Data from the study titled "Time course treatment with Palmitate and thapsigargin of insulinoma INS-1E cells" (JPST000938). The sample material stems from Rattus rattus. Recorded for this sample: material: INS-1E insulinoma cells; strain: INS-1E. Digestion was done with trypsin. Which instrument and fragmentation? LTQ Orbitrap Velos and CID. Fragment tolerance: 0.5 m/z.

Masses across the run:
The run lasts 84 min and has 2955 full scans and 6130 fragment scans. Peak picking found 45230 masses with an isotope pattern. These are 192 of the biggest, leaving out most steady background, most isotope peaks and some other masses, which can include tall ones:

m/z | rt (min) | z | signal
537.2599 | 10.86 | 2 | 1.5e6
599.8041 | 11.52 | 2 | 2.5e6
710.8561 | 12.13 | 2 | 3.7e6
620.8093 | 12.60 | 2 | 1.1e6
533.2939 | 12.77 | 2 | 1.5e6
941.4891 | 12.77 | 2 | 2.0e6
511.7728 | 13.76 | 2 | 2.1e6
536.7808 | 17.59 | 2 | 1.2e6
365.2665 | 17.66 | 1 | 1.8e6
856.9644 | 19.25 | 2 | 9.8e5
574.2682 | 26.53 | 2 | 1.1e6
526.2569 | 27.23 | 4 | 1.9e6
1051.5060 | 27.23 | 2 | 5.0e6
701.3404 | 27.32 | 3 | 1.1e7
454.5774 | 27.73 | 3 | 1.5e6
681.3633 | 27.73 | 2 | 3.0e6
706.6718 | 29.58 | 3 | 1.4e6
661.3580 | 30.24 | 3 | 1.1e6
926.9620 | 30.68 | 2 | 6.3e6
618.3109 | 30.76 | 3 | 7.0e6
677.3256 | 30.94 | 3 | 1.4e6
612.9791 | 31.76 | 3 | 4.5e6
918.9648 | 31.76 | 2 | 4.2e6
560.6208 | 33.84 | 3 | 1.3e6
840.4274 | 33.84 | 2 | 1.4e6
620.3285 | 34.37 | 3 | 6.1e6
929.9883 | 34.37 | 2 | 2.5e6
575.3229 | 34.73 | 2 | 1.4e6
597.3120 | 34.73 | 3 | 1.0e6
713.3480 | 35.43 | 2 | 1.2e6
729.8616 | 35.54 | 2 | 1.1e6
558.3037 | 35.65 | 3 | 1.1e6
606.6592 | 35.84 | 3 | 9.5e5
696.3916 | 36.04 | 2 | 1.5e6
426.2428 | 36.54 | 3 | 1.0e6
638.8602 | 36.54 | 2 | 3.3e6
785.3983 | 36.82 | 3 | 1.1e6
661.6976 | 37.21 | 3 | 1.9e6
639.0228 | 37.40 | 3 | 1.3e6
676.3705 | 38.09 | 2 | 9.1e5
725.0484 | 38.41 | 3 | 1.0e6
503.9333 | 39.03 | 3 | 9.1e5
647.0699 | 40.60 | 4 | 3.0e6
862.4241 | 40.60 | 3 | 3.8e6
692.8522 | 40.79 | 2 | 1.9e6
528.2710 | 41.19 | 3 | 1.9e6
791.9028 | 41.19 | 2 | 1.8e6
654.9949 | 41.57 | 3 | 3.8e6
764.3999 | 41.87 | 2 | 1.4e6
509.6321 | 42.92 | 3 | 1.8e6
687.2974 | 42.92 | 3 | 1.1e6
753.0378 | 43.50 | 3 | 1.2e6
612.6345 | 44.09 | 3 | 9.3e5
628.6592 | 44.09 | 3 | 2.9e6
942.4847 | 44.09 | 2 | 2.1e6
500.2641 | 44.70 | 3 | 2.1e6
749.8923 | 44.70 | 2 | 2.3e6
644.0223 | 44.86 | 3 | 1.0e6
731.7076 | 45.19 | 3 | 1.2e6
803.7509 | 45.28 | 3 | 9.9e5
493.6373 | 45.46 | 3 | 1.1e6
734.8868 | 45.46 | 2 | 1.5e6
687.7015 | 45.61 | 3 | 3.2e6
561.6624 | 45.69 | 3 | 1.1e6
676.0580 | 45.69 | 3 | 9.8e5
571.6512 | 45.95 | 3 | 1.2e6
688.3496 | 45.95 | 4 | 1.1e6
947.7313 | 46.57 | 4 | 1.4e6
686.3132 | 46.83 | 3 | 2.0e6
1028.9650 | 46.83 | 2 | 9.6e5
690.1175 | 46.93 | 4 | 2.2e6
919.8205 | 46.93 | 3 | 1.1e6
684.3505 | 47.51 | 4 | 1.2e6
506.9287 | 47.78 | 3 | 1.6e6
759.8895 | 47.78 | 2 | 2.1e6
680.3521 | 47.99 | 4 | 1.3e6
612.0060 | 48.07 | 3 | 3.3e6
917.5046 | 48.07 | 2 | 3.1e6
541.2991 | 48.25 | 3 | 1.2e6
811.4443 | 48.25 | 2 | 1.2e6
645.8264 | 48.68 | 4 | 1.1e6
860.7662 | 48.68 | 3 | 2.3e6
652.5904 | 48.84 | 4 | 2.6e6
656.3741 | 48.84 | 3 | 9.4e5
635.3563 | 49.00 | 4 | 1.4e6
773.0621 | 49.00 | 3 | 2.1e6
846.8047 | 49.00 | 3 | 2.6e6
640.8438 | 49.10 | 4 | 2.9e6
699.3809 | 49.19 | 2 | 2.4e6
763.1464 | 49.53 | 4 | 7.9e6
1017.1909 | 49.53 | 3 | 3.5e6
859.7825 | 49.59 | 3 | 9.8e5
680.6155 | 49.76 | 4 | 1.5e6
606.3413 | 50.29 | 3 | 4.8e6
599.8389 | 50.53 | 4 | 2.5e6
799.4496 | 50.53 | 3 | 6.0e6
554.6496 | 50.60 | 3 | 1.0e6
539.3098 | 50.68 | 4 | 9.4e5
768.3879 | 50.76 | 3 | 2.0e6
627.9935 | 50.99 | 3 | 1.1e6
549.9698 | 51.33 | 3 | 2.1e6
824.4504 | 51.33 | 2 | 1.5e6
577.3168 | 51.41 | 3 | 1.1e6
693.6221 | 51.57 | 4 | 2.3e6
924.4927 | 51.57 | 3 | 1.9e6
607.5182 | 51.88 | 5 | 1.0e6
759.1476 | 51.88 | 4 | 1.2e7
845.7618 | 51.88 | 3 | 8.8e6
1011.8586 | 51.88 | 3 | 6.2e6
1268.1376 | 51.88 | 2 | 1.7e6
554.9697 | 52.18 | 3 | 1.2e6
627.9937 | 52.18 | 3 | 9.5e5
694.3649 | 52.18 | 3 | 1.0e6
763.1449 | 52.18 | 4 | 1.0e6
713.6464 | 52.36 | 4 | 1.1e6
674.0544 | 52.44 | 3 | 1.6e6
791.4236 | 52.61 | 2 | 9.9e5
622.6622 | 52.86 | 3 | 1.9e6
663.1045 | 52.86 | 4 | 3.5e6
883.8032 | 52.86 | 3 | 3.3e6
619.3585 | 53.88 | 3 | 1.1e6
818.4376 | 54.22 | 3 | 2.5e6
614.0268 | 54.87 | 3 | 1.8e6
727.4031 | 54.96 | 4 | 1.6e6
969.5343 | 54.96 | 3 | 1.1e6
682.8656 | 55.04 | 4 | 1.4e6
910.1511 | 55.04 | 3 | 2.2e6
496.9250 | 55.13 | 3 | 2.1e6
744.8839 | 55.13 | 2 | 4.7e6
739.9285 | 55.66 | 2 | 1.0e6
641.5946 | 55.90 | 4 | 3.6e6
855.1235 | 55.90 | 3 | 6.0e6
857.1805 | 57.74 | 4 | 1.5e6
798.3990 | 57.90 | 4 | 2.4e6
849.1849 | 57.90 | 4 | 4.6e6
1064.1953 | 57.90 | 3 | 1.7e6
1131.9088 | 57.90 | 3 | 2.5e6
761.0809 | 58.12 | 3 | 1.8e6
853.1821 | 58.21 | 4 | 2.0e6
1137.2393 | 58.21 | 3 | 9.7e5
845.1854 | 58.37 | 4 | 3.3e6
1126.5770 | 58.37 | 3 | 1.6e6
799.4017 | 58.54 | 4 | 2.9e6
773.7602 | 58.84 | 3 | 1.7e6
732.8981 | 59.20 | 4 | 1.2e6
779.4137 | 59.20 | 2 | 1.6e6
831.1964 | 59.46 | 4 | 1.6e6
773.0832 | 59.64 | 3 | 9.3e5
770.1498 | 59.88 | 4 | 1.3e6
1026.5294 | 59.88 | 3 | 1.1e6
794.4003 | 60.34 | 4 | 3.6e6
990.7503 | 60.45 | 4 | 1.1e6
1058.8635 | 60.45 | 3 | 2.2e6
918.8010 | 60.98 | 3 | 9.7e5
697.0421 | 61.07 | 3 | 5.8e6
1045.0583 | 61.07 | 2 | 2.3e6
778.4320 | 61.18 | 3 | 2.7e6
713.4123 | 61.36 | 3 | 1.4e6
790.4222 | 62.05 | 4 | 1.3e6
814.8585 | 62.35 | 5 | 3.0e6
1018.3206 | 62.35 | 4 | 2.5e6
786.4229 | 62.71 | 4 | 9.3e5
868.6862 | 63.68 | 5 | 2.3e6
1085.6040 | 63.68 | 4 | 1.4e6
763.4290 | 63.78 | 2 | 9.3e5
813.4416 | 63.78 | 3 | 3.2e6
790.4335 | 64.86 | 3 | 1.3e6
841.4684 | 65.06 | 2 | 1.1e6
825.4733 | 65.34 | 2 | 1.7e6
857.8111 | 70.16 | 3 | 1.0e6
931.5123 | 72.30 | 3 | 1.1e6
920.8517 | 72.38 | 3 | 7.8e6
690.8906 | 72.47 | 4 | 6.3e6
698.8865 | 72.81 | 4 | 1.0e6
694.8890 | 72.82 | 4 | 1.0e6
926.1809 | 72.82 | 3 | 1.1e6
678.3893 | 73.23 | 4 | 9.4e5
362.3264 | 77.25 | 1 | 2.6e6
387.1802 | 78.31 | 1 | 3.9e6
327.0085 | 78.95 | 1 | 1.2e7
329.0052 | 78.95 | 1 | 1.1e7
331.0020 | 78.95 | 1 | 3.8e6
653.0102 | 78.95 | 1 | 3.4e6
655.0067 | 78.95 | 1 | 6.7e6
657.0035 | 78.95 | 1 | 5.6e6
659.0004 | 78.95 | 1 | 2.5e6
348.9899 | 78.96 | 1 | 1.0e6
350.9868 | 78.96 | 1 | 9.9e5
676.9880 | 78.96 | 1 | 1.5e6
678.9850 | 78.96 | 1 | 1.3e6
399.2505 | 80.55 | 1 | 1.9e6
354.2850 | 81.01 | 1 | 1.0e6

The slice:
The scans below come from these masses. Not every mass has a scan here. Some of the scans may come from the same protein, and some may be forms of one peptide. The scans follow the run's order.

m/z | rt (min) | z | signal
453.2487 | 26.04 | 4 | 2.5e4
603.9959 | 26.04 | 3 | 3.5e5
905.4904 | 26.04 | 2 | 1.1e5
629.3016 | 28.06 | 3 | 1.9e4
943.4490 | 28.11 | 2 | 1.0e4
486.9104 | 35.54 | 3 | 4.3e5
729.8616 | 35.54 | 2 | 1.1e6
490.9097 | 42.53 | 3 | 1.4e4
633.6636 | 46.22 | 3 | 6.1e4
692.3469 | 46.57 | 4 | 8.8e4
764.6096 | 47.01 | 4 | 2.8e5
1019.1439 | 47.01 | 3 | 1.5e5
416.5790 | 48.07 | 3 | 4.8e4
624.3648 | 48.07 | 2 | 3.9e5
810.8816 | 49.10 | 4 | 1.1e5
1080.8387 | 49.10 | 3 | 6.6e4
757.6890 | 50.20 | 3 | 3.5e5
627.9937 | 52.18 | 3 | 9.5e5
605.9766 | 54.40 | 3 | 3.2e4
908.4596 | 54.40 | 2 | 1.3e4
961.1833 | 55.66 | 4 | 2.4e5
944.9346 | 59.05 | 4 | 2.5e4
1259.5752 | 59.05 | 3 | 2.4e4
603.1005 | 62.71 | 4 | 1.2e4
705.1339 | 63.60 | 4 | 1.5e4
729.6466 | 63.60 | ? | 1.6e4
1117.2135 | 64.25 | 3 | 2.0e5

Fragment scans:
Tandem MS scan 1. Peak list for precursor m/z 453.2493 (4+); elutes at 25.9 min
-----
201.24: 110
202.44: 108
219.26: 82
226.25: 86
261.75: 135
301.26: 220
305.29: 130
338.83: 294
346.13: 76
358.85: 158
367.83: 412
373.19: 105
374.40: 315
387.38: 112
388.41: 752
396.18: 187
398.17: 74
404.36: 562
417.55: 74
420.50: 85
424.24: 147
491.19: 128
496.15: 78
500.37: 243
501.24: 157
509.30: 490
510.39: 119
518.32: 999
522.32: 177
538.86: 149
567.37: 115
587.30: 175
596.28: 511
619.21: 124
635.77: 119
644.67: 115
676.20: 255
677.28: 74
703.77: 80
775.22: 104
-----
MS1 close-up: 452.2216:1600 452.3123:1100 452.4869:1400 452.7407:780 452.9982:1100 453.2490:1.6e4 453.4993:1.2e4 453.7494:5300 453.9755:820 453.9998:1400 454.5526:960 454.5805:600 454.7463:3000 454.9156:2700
Plausible peptides: {"[iTRAQ8plex]-VSQGVEDGPDAK[iTRAQ8plex]": 0.99}
Source protein: SUMO-activating enzyme subunit 1 (Sae1, Q6AXQ0, Rattus norvegicus)
Peak identities: 226.25 y(1) 2+, 522.32 y(2), 261.75 y(2) 2+, 367.83 y(4) 2+, 396.18 y(5) 2+, 518.32 y(7) 2+, 596.28 y(9) 2+, 703.77 y(11) 2+, 404.36 b(1), 491.19 b(2), 619.21 b(3), 676.20 b(4), 775.22 b(5), 388.41 b(5) 2+, 538.86 b(8) 2+, 644.67 b(10) 2+, 509.30 y(7)-H2O 2+, 635.77 b(10)-H2O 2+, 587.30 b(9) 2+ or y(9)-H2O 2+, 677.28 b(4) 13C

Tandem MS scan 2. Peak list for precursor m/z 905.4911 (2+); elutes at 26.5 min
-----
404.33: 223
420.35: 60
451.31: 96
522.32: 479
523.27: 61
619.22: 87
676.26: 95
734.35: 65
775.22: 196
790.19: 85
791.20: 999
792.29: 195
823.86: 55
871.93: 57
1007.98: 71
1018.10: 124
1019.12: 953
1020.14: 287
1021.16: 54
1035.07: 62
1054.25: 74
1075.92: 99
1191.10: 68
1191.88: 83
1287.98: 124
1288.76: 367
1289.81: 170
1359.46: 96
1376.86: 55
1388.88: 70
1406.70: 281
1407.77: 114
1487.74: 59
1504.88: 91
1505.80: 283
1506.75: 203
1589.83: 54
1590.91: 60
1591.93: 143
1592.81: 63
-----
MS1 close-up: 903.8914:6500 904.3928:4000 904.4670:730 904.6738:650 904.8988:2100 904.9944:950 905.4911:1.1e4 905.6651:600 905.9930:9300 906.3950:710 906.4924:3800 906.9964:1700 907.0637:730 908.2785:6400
Same neutral mass as scan 1, at another charge. Recurring here: scan 1's b(1), b(3), b(4), b(5) and y(2).
Plausible peptides: {"[iTRAQ8plex]-VSQGVEDGPDAK[iTRAQ8plex]": 0.99}
Source protein: SUMO-activating enzyme subunit 1 (Sae1, Q6AXQ0, Rattus norvegicus)
Peak identities: 451.31 y(1), 522.32 y(2), 734.35 y(4), 791.20 y(5), 1406.70 y(11), 404.33 b(1), 619.22 b(3), 676.26 b(4), 775.22 b(5), 1019.12 b(7), 1288.76 b(10), 1359.46 b(11), 523.27 y(2) 13C, 792.29 y(5) 13C, 1020.14 b(7) 13C, 1289.81 b(10) 13C, 1407.77 y(11) 13C

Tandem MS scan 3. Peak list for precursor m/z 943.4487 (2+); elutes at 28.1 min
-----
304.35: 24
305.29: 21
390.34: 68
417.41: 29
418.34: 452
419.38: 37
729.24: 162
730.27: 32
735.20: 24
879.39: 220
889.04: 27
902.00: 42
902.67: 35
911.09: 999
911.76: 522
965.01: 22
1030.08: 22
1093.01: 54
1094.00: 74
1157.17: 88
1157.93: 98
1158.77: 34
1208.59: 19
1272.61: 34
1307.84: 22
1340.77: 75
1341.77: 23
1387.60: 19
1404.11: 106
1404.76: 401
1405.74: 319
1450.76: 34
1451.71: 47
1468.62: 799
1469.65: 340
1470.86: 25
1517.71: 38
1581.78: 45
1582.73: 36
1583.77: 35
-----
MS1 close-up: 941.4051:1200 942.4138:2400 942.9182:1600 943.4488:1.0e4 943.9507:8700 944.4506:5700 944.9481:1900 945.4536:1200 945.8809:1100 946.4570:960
Plausible peptides: {"[iTRAQ8plex]-IPVDSM[Oxidation]TNEM[Oxidation]EQR": 0.90}
Source protein: Integrator complex subunit 7 (Ints7, A0ABK0LTG8, Rattus norvegicus)
Peak identities: 1157.17 y(9), 1272.61 y(10), 1468.62 y(12), 418.34 b(1), 729.24 b(4), 1307.84 b(9), 1450.76 y(12)-H2O, 1451.71 y(12)-NH3, 390.34 a(1), 419.38 b(1) 13C, 730.27 b(4) 13C, 1469.65 y(12) 13C

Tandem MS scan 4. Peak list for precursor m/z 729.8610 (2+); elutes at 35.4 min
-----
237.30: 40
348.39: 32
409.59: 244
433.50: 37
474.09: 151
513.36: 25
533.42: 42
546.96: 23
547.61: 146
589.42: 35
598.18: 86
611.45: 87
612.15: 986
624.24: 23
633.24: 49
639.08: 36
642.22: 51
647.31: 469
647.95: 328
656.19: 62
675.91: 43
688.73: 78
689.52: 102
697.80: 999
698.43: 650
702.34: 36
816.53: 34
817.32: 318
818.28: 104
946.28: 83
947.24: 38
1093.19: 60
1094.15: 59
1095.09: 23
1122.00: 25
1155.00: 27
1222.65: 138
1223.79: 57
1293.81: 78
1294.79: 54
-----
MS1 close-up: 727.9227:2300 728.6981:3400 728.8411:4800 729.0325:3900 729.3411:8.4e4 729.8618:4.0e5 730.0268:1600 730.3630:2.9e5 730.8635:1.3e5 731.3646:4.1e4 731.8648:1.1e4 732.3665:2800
Plausible peptides: {"[iTRAQ8plex]-QRIDEFEAM[Oxidation]": 0.99}
Source protein: Ezrin (Ezr, P31977, Rattus norvegicus)
Peak identities: 642.22 y(5), 589.42 b(2), 702.34 b(3), 817.32 b(4), 409.59 b(4) 2+, 946.28 b(5), 474.09 b(5) 2+, 547.61 b(6) 2+, 1222.65 b(7), 612.15 b(7) 2+, 1293.81 b(8), 647.31 b(8) 2+, 624.24 y(5)-H2O, 818.28 b(4) 13C, 947.24 b(5) 13C, 1223.79 b(7) 13C, 1294.79 b(8) 13C

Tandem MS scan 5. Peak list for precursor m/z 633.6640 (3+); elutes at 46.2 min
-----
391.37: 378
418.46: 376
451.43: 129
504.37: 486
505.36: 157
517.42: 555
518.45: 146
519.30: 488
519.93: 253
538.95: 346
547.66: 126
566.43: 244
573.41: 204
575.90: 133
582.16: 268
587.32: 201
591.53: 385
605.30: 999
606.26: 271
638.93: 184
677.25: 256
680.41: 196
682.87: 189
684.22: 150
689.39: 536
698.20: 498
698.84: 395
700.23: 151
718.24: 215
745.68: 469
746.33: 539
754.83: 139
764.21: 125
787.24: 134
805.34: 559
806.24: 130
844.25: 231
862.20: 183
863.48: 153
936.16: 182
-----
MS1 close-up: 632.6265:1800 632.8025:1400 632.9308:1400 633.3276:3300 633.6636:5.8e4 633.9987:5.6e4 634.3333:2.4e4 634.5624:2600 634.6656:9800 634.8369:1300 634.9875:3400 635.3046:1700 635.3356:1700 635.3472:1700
Plausible peptides: {"[iTRAQ8plex]-LVC[Carbamidomethyl]SGDTGSLTLTDR": 0.99}
Source protein: Glucosidase, alpha; neutral C (Ganc, D4A7G5, Rattus norvegicus)
Peak identities: 391.37 y(3), 504.37 y(4), 605.30 y(5), 718.24 y(6), 418.46 b(1), 517.42 b(2), 677.25 b(3), 519.30 b(7) 2+, 547.66 b(8) 2+, 591.53 b(9) 2+, 698.20 b(11) 2+, 754.83 b(12) 2+, 587.32 y(5)-H2O, 538.95 b(8)-H2O 2+, 638.93 b(10)-H2O 2+, 689.39 b(11)-H2O 2+, 805.34 y(7) or b(13) 2+, 505.36 y(4) 13C, 518.45 b(2) 13C, 606.26 y(5) 13C

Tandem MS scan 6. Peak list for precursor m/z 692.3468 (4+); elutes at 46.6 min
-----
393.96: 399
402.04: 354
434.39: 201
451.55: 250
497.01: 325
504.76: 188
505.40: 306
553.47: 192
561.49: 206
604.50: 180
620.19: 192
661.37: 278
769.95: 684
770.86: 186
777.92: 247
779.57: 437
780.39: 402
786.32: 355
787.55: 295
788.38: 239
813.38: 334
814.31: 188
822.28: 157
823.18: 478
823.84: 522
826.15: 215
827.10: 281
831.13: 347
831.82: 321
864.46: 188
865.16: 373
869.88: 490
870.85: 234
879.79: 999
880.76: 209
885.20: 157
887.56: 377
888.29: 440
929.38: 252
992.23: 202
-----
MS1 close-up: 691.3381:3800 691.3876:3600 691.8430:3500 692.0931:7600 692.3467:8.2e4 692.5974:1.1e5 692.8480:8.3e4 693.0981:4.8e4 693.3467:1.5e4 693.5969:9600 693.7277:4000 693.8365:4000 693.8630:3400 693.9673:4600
Plausible peptides: {"[iTRAQ8plex]-TDVTGMVP[Oxidation]AELEM[Oxidation]EDTYPK[iTRAQ8plex]": 0.15, "[iTRAQ8plex]-TDVTGM[Oxidation]VPAELEM[Oxidation]EDTYPK[iTRAQ8plex]": 0.10, "another sequence or form": 0.75}
These differ only in where the modification sits.
Source protein: Crystallin beta-gamma domain containing 3 (Crybg3, M0RDY6, Rattus norvegicus), if the peptide is right
Peak identities for the first candidate: 451.55 y(1), 823.84 y(11) 2+, 879.79 y(12) 2+, 929.38 y(13) 2+, 620.19 b(3), 561.49 b(8) 2+, 661.37 b(10) 2+, 434.39 y(1)-NH3

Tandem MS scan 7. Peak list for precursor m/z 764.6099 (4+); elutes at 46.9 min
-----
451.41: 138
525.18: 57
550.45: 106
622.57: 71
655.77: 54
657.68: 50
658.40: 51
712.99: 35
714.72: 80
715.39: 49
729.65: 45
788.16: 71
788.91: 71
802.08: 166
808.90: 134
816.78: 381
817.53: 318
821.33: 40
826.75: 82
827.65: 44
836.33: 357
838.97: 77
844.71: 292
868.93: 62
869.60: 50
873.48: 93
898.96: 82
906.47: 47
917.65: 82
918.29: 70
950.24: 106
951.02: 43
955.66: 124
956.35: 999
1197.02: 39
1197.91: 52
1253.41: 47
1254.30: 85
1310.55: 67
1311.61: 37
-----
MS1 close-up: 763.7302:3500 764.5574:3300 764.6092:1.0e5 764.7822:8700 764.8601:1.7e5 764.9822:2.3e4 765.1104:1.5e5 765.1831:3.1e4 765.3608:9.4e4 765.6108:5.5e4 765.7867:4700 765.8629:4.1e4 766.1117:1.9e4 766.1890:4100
Plausible peptides: {"[Acetyl]-M[Oxidation]DGYQRPC[Carbamidomethyl]DEIGFNAEEAHNIVK[iTRAQ8plex]": 0.99}
Source protein: Dynein light chain Tctex-type 3 (Dynlt3, Q5XI90, Rattus norvegicus)
Peak identities: 451.41 y(1), 550.45 y(2), 622.57 y(8) 2+, 816.78 y(12) 2+, 873.48 y(13) 2+, 802.08 y(18) 3+, 844.71 y(19) 3+, 956.35 y(22) 3+, 525.18 b(4), 906.47 b(7), 1310.55 b(10), 655.77 b(10) 2+, 1197.02 b(20) 2+, 836.33 b(21) 3+, 1311.61 b(10) 13C

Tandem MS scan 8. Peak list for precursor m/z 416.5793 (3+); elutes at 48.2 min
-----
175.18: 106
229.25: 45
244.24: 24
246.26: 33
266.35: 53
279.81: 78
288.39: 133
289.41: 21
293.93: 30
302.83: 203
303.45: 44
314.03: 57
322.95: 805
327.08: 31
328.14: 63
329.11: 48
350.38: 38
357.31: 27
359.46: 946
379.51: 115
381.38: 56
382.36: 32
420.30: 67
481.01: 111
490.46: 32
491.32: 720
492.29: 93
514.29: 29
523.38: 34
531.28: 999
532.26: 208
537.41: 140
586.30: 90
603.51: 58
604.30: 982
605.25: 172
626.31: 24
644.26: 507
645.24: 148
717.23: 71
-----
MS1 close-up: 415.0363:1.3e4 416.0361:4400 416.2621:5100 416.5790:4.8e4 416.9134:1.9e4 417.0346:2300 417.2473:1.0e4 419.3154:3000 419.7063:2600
Plausible peptides: {"[iTRAQ8plex]-DALLDQIR": 0.99}
Source protein: Actin nucleation-promoting factor WASL (Wasl, O08816, Rattus norvegicus)
Peak identities: 175.18 y(1), 288.39 y(2), 531.28 y(4), 266.35 y(4) 2+, 644.26 y(5), 322.95 y(5) 2+, 379.51 y(6) 2+, 420.30 b(1), 491.32 b(2), 604.30 b(3), 302.83 b(3) 2+, 359.46 b(4) 2+, 481.01 b(6) 2+, 537.41 b(7) 2+, 586.30 b(3)-H2O, 492.29 b(2) 13C, 532.26 y(4) 13C, 605.25 b(3) 13C, 645.24 y(5) 13C

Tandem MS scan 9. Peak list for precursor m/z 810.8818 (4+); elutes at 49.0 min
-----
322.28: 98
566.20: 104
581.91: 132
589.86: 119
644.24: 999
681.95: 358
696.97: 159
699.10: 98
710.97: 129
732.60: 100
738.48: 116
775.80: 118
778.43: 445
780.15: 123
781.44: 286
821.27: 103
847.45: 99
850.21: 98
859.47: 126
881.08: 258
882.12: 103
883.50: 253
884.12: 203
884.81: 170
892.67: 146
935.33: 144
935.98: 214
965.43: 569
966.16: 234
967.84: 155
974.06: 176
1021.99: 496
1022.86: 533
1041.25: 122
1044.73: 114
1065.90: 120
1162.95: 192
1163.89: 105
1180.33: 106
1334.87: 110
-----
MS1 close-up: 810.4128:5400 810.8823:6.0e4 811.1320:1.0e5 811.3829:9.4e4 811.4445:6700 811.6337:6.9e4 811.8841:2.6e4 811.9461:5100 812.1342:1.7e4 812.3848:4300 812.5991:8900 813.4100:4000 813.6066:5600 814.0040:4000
Plausible peptides: {"[iTRAQ8plex]-STNPQDHPM[Oxidation]INPNYLSTETDVEDFR": 0.90}
Source protein: Choline dehydrogenase, mitochondrial (Chdh, Q6UPE0, Rattus norvegicus)
Peak identities: 322.28 y(2), 566.20 y(4), 780.15 y(6), 778.43 b(11) 2+, 884.12 b(13) 2+, 965.43 b(14) 2+, 1021.99 b(15) 2+, 1065.90 b(16) 2+

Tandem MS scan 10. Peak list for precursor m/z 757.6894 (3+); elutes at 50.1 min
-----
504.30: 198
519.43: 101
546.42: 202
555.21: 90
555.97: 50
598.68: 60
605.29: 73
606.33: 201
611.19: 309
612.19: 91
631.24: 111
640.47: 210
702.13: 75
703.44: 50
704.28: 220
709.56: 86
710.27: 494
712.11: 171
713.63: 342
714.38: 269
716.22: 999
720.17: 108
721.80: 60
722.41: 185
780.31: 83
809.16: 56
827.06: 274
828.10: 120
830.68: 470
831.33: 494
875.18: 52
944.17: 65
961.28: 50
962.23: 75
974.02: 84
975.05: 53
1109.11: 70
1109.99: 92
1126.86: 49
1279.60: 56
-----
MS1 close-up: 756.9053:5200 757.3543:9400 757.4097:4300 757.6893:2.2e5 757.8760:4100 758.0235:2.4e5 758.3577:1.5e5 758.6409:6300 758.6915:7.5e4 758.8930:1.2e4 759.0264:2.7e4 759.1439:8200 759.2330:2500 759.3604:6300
Plausible peptides: {"[iTRAQ8plex]-TLSPGDSFSTFDTP[Oxidation]YC[Carbamidomethyl]R": 0.70, "another sequence or form": 0.30}
Source protein: Omega-amidase NIT2 (Nit2, Q497B0, Rattus norvegicus), if the peptide is right
Peak identities: 611.19 y(4), 712.11 y(5), 827.06 y(6), 519.43 b(2), 606.33 b(3), 703.44 b(4), 555.21 b(8) 2+, 598.68 b(9) 2+, 780.31 b(12) 2+, 831.33 b(13) 2+, 809.16 y(6)-H2O, 546.42 b(8)-H2O 2+, 1279.60 b(10)-H2O, 640.47 b(10)-H2O 2+, 713.63 b(11)-H2O 2+, 612.19 y(4) 13C, 828.10 y(6) 13C

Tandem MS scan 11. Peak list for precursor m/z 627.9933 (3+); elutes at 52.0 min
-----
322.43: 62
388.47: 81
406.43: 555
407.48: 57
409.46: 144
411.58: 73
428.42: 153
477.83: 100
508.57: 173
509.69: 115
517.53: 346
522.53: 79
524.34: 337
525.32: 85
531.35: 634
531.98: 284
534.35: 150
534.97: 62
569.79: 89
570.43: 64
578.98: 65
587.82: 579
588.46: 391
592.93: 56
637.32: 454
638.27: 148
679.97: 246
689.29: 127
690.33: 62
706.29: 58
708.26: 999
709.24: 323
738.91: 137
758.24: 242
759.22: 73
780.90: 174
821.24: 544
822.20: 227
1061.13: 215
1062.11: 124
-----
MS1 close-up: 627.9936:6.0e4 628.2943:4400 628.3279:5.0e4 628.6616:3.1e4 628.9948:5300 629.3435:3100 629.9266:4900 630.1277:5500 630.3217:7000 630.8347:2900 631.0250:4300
Plausible peptides: {"[iTRAQ8plex]-TPADC[Carbamidomethyl]P[Oxidation]VIAIDSFR": 0.70, "another sequence or form": 0.30}
Source protein: Endoplasmic reticulum resident protein 44 (Erp44, A6KJF6, Rattus norvegicus), if the peptide is right
Peak identities: 524.34 y(4), 637.32 y(5), 708.26 y(6), 821.24 y(7), 411.58 y(7) 2+, 517.53 y(9) 2+, 738.91 y(13) 2+, 406.43 b(1), 689.29 b(4), 531.35 b(7) 2+, 587.82 b(8) 2+, 679.97 b(10) 2+, 780.90 b(12) 2+, 578.98 b(8)-H2O 2+, 407.48 b(1) 13C, 525.32 y(4) 13C, 638.27 y(5) 13C, 709.24 y(6) 13C, 822.20 y(7) 13C

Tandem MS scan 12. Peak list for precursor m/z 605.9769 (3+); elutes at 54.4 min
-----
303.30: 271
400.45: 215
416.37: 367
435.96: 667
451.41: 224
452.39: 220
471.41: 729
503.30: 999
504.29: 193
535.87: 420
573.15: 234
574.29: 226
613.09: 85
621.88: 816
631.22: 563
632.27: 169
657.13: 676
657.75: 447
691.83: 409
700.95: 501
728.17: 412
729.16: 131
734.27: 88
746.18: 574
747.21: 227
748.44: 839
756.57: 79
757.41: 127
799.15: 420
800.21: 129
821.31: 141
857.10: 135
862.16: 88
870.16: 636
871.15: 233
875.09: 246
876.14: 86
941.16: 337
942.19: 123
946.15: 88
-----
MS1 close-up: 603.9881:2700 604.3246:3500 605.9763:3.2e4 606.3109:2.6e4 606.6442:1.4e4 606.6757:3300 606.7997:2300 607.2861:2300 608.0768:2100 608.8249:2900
Plausible peptides: {"[iTRAQ8plex]-FFEAAAEDGASLQR": 0.99}
Source protein: MISP family member 3 (Misp3, A0A8I5ZT17, Rattus norvegicus)
Peak identities: 416.37 y(3), 503.30 y(4), 631.22 y(6), 746.18 y(7), 875.09 y(8), 946.15 y(9), 728.17 b(3), 799.15 b(4), 870.16 b(5), 941.16 b(6), 535.87 b(7) 2+, 621.88 b(9) 2+, 657.13 b(10) 2+, 700.95 b(11) 2+, 757.41 b(12) 2+, 821.31 b(13) 2+, 691.83 b(11)-H2O 2+, 748.44 b(12)-H2O 2+, 504.29 y(4) 13C, 632.27 y(6) 13C, 729.16 b(3) 13C, 747.21 y(7) 13C, 800.21 b(4) 13C, 871.15 b(5) 13C, 876.14 y(8) 13C, 942.19 b(6) 13C

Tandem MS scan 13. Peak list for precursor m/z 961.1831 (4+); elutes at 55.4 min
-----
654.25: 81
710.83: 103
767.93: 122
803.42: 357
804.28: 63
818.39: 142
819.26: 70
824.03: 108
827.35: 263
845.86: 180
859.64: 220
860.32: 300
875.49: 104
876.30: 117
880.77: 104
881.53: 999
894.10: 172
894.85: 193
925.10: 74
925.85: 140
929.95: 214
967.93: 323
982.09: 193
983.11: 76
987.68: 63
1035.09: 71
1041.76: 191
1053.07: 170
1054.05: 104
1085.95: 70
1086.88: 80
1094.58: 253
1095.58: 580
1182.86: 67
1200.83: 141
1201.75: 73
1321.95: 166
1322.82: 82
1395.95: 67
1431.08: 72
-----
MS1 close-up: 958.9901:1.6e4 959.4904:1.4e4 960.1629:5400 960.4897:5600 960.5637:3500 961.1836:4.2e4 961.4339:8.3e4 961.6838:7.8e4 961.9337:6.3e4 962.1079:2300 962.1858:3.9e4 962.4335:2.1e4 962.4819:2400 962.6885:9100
Plausible peptides: no confident match

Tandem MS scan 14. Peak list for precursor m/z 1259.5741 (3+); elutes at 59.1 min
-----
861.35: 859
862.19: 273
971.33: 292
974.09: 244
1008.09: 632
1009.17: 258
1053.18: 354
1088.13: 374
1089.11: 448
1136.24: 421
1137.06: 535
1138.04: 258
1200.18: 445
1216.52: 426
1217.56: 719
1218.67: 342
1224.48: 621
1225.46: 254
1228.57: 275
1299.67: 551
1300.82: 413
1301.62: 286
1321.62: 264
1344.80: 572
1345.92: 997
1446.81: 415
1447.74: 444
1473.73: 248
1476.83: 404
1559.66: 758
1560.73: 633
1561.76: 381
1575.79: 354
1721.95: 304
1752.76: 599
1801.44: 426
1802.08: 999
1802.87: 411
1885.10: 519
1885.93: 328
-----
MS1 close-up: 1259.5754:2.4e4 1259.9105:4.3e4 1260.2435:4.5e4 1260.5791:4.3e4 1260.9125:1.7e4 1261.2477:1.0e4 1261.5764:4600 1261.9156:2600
Plausible peptides: {"[iTRAQ8plex]-TEESSAVQYFQFYGYLSQQQNM[Oxidation]M[Oxidation]QDYVR": 0.90}
Source protein: Histone-arginine methyltransferase CARM1 (Carm1, Q4AE70, Rattus norvegicus)
Peak identities: 974.09 y(7), 1216.52 y(9), 1344.80 y(10), 1559.66 y(12), 1299.67 b(9), 1446.81 b(10), 1721.95 b(12), 1885.10 b(13), 971.33 b(14) 2+, 1053.18 b(15) 2+, 1217.56 b(18) 2+, 1752.76 b(26) 2+, 1802.08 b(27) 2+, 1300.82 b(9) 13C, 1447.74 b(10) 13C, 1560.73 y(12) 13C, 1885.93 b(13) 13C

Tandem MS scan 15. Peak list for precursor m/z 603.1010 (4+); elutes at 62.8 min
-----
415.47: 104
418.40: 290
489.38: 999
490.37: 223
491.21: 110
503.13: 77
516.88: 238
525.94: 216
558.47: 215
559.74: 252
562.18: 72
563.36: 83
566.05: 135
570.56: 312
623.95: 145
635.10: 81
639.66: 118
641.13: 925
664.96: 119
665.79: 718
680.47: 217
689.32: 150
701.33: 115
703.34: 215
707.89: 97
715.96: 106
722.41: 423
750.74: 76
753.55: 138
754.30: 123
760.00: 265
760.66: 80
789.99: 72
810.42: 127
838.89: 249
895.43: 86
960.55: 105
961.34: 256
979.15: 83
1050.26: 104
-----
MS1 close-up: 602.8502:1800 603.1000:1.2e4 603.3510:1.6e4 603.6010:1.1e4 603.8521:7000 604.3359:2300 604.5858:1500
Plausible peptides: {"[iTRAQ8plex]-LAPDYDALDVANK[iTRAQ8plex]IGII": 0.99}
Source protein: Large ribosomal subunit protein uL23 (Rpl23a, P62752, Rattus norvegicus)
Peak identities: 415.47 y(4), 623.95 y(9) 2+, 418.40 b(1), 489.38 b(2), 701.33 b(4), 689.32 b(10) 2+, 558.47 a(3), 680.47 y(10) 2+ or b(10)-H2O 2+, 715.96 y(11) 2+ or b(11)-H2O 2+, 490.37 b(2) 13C

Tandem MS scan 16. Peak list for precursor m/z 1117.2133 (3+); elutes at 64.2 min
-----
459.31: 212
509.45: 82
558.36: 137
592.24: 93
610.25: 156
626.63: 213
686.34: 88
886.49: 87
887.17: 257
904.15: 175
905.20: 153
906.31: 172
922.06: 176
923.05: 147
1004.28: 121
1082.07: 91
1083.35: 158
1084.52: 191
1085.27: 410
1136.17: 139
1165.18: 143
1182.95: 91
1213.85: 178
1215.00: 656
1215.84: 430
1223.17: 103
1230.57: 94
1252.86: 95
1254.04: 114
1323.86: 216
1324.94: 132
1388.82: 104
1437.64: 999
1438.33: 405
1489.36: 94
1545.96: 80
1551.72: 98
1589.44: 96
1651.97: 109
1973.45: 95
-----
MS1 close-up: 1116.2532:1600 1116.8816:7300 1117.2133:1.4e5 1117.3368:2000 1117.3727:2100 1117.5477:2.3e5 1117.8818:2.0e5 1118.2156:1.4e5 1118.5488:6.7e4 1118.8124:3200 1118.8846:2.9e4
Plausible peptides: {"[iTRAQ8plex]-GFTPAQFQAALDEYEELNVW[Dioxidation]QVNTSR": 0.40, "another sequence or form": 0.60}
Source protein: DNA replication licensing factor MCM7 (Mcm7, A6KSS8, Rattus norvegicus), if the peptide is right
Peak identities: 1085.27 y(18) 2+, 610.25 b(3), 906.31 b(6), 1551.72 b(12), 1165.18 b(18) 2+, 1215.00 b(19) 2+, 1323.86 b(20) 2+, 1437.64 b(22) 2+, 686.34 y(6)-H2O, 1004.28 y(8)-NH3, 1230.57 y(10)-H2O, 592.24 b(3)-H2O, 922.06 y(7) or b(14) 2+

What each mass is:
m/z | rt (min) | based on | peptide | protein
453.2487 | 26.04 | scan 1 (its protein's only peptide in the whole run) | [iTRAQ8plex]-VSQGVEDGPDAK[iTRAQ8plex] | Sae1 (rests on one peptide)
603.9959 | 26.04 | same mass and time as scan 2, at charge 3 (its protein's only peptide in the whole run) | [iTRAQ8plex]-VSQGVEDGPDAK[iTRAQ8plex] | Sae1 (rests on one peptide)
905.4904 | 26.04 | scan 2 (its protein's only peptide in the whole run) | [iTRAQ8plex]-VSQGVEDGPDAK[iTRAQ8plex] | Sae1 (rests on one peptide)
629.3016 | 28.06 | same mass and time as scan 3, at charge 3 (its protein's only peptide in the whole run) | [iTRAQ8plex]-IPVDSM[Oxidation]TNEM[Oxidation]EQR | Ints7 (rests on one peptide)
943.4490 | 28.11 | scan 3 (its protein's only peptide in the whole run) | [iTRAQ8plex]-IPVDSM[Oxidation]TNEM[Oxidation]EQR | Ints7 (rests on one peptide)
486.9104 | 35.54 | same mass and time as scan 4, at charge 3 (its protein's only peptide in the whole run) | [iTRAQ8plex]-QRIDEFEAM[Oxidation] | Ezr (rests on one peptide)
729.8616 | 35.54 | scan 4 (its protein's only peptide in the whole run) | [iTRAQ8plex]-QRIDEFEAM[Oxidation] | Ezr (rests on one peptide)
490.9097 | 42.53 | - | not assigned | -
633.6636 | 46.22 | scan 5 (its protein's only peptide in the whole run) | [iTRAQ8plex]-LVC[Carbamidomethyl]SGDTGSLTLTDR | Ganc (rests on one peptide)
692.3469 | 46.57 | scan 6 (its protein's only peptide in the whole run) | [iTRAQ8plex]-TDVTGMVP[Oxidation]AELEM[Oxidation]EDTYPK[iTRAQ8plex] (only a guess) | Crybg3, if the peptide is right (rests on one peptide)
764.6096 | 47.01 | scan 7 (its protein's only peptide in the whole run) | [Acetyl]-M[Oxidation]DGYQRPC[Carbamidomethyl]DEIGFNAEEAHNIVK[iTRAQ8plex] | Dynlt3 (rests on one peptide)
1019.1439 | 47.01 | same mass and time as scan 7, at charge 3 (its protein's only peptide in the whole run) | [Acetyl]-M[Oxidation]DGYQRPC[Carbamidomethyl]DEIGFNAEEAHNIVK[iTRAQ8plex] | Dynlt3 (rests on one peptide)
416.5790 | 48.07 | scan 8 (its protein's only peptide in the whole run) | [iTRAQ8plex]-DALLDQIR | Wasl (rests on one peptide)
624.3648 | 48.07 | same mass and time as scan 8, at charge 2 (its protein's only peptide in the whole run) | [iTRAQ8plex]-DALLDQIR | Wasl (rests on one peptide)
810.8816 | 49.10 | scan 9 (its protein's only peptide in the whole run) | [iTRAQ8plex]-STNPQDHPM[Oxidation]INPNYLSTETDVEDFR | Chdh (rests on one peptide)
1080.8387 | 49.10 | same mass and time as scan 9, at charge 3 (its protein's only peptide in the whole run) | [iTRAQ8plex]-STNPQDHPM[Oxidation]INPNYLSTETDVEDFR | Chdh (rests on one peptide)
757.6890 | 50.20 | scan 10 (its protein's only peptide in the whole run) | [iTRAQ8plex]-TLSPGDSFSTFDTP[Oxidation]YC[Carbamidomethyl]R (uncertain) | Nit2, if the peptide is right (rests on one peptide)
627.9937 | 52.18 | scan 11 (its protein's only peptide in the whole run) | [iTRAQ8plex]-TPADC[Carbamidomethyl]P[Oxidation]VIAIDSFR (uncertain) | Erp44, if the peptide is right (rests on one peptide)
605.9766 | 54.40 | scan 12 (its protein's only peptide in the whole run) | [iTRAQ8plex]-FFEAAAEDGASLQR | Misp3 (rests on one peptide)
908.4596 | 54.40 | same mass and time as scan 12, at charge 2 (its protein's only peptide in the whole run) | [iTRAQ8plex]-FFEAAAEDGASLQR | Misp3 (rests on one peptide)
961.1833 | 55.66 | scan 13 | not assigned | -
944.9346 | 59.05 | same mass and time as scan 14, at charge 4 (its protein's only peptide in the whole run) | [iTRAQ8plex]-TEESSAVQYFQFYGYLSQQQNM[Oxidation]M[Oxidation]QDYVR | Carm1 (rests on one peptide)
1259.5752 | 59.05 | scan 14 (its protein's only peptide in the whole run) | [iTRAQ8plex]-TEESSAVQYFQFYGYLSQQQNM[Oxidation]M[Oxidation]QDYVR | Carm1 (rests on one peptide)
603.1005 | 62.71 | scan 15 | [iTRAQ8plex]-LAPDYDALDVANK[iTRAQ8plex]IGII | Rpl23a
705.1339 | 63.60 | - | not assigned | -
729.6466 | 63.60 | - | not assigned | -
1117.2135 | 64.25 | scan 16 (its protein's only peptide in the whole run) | [iTRAQ8plex]-GFTPAQFQAALDEYEELNVW[Dioxidation]QVNTSR (only a guess) | Mcm7, if the peptide is right (rests on one peptide)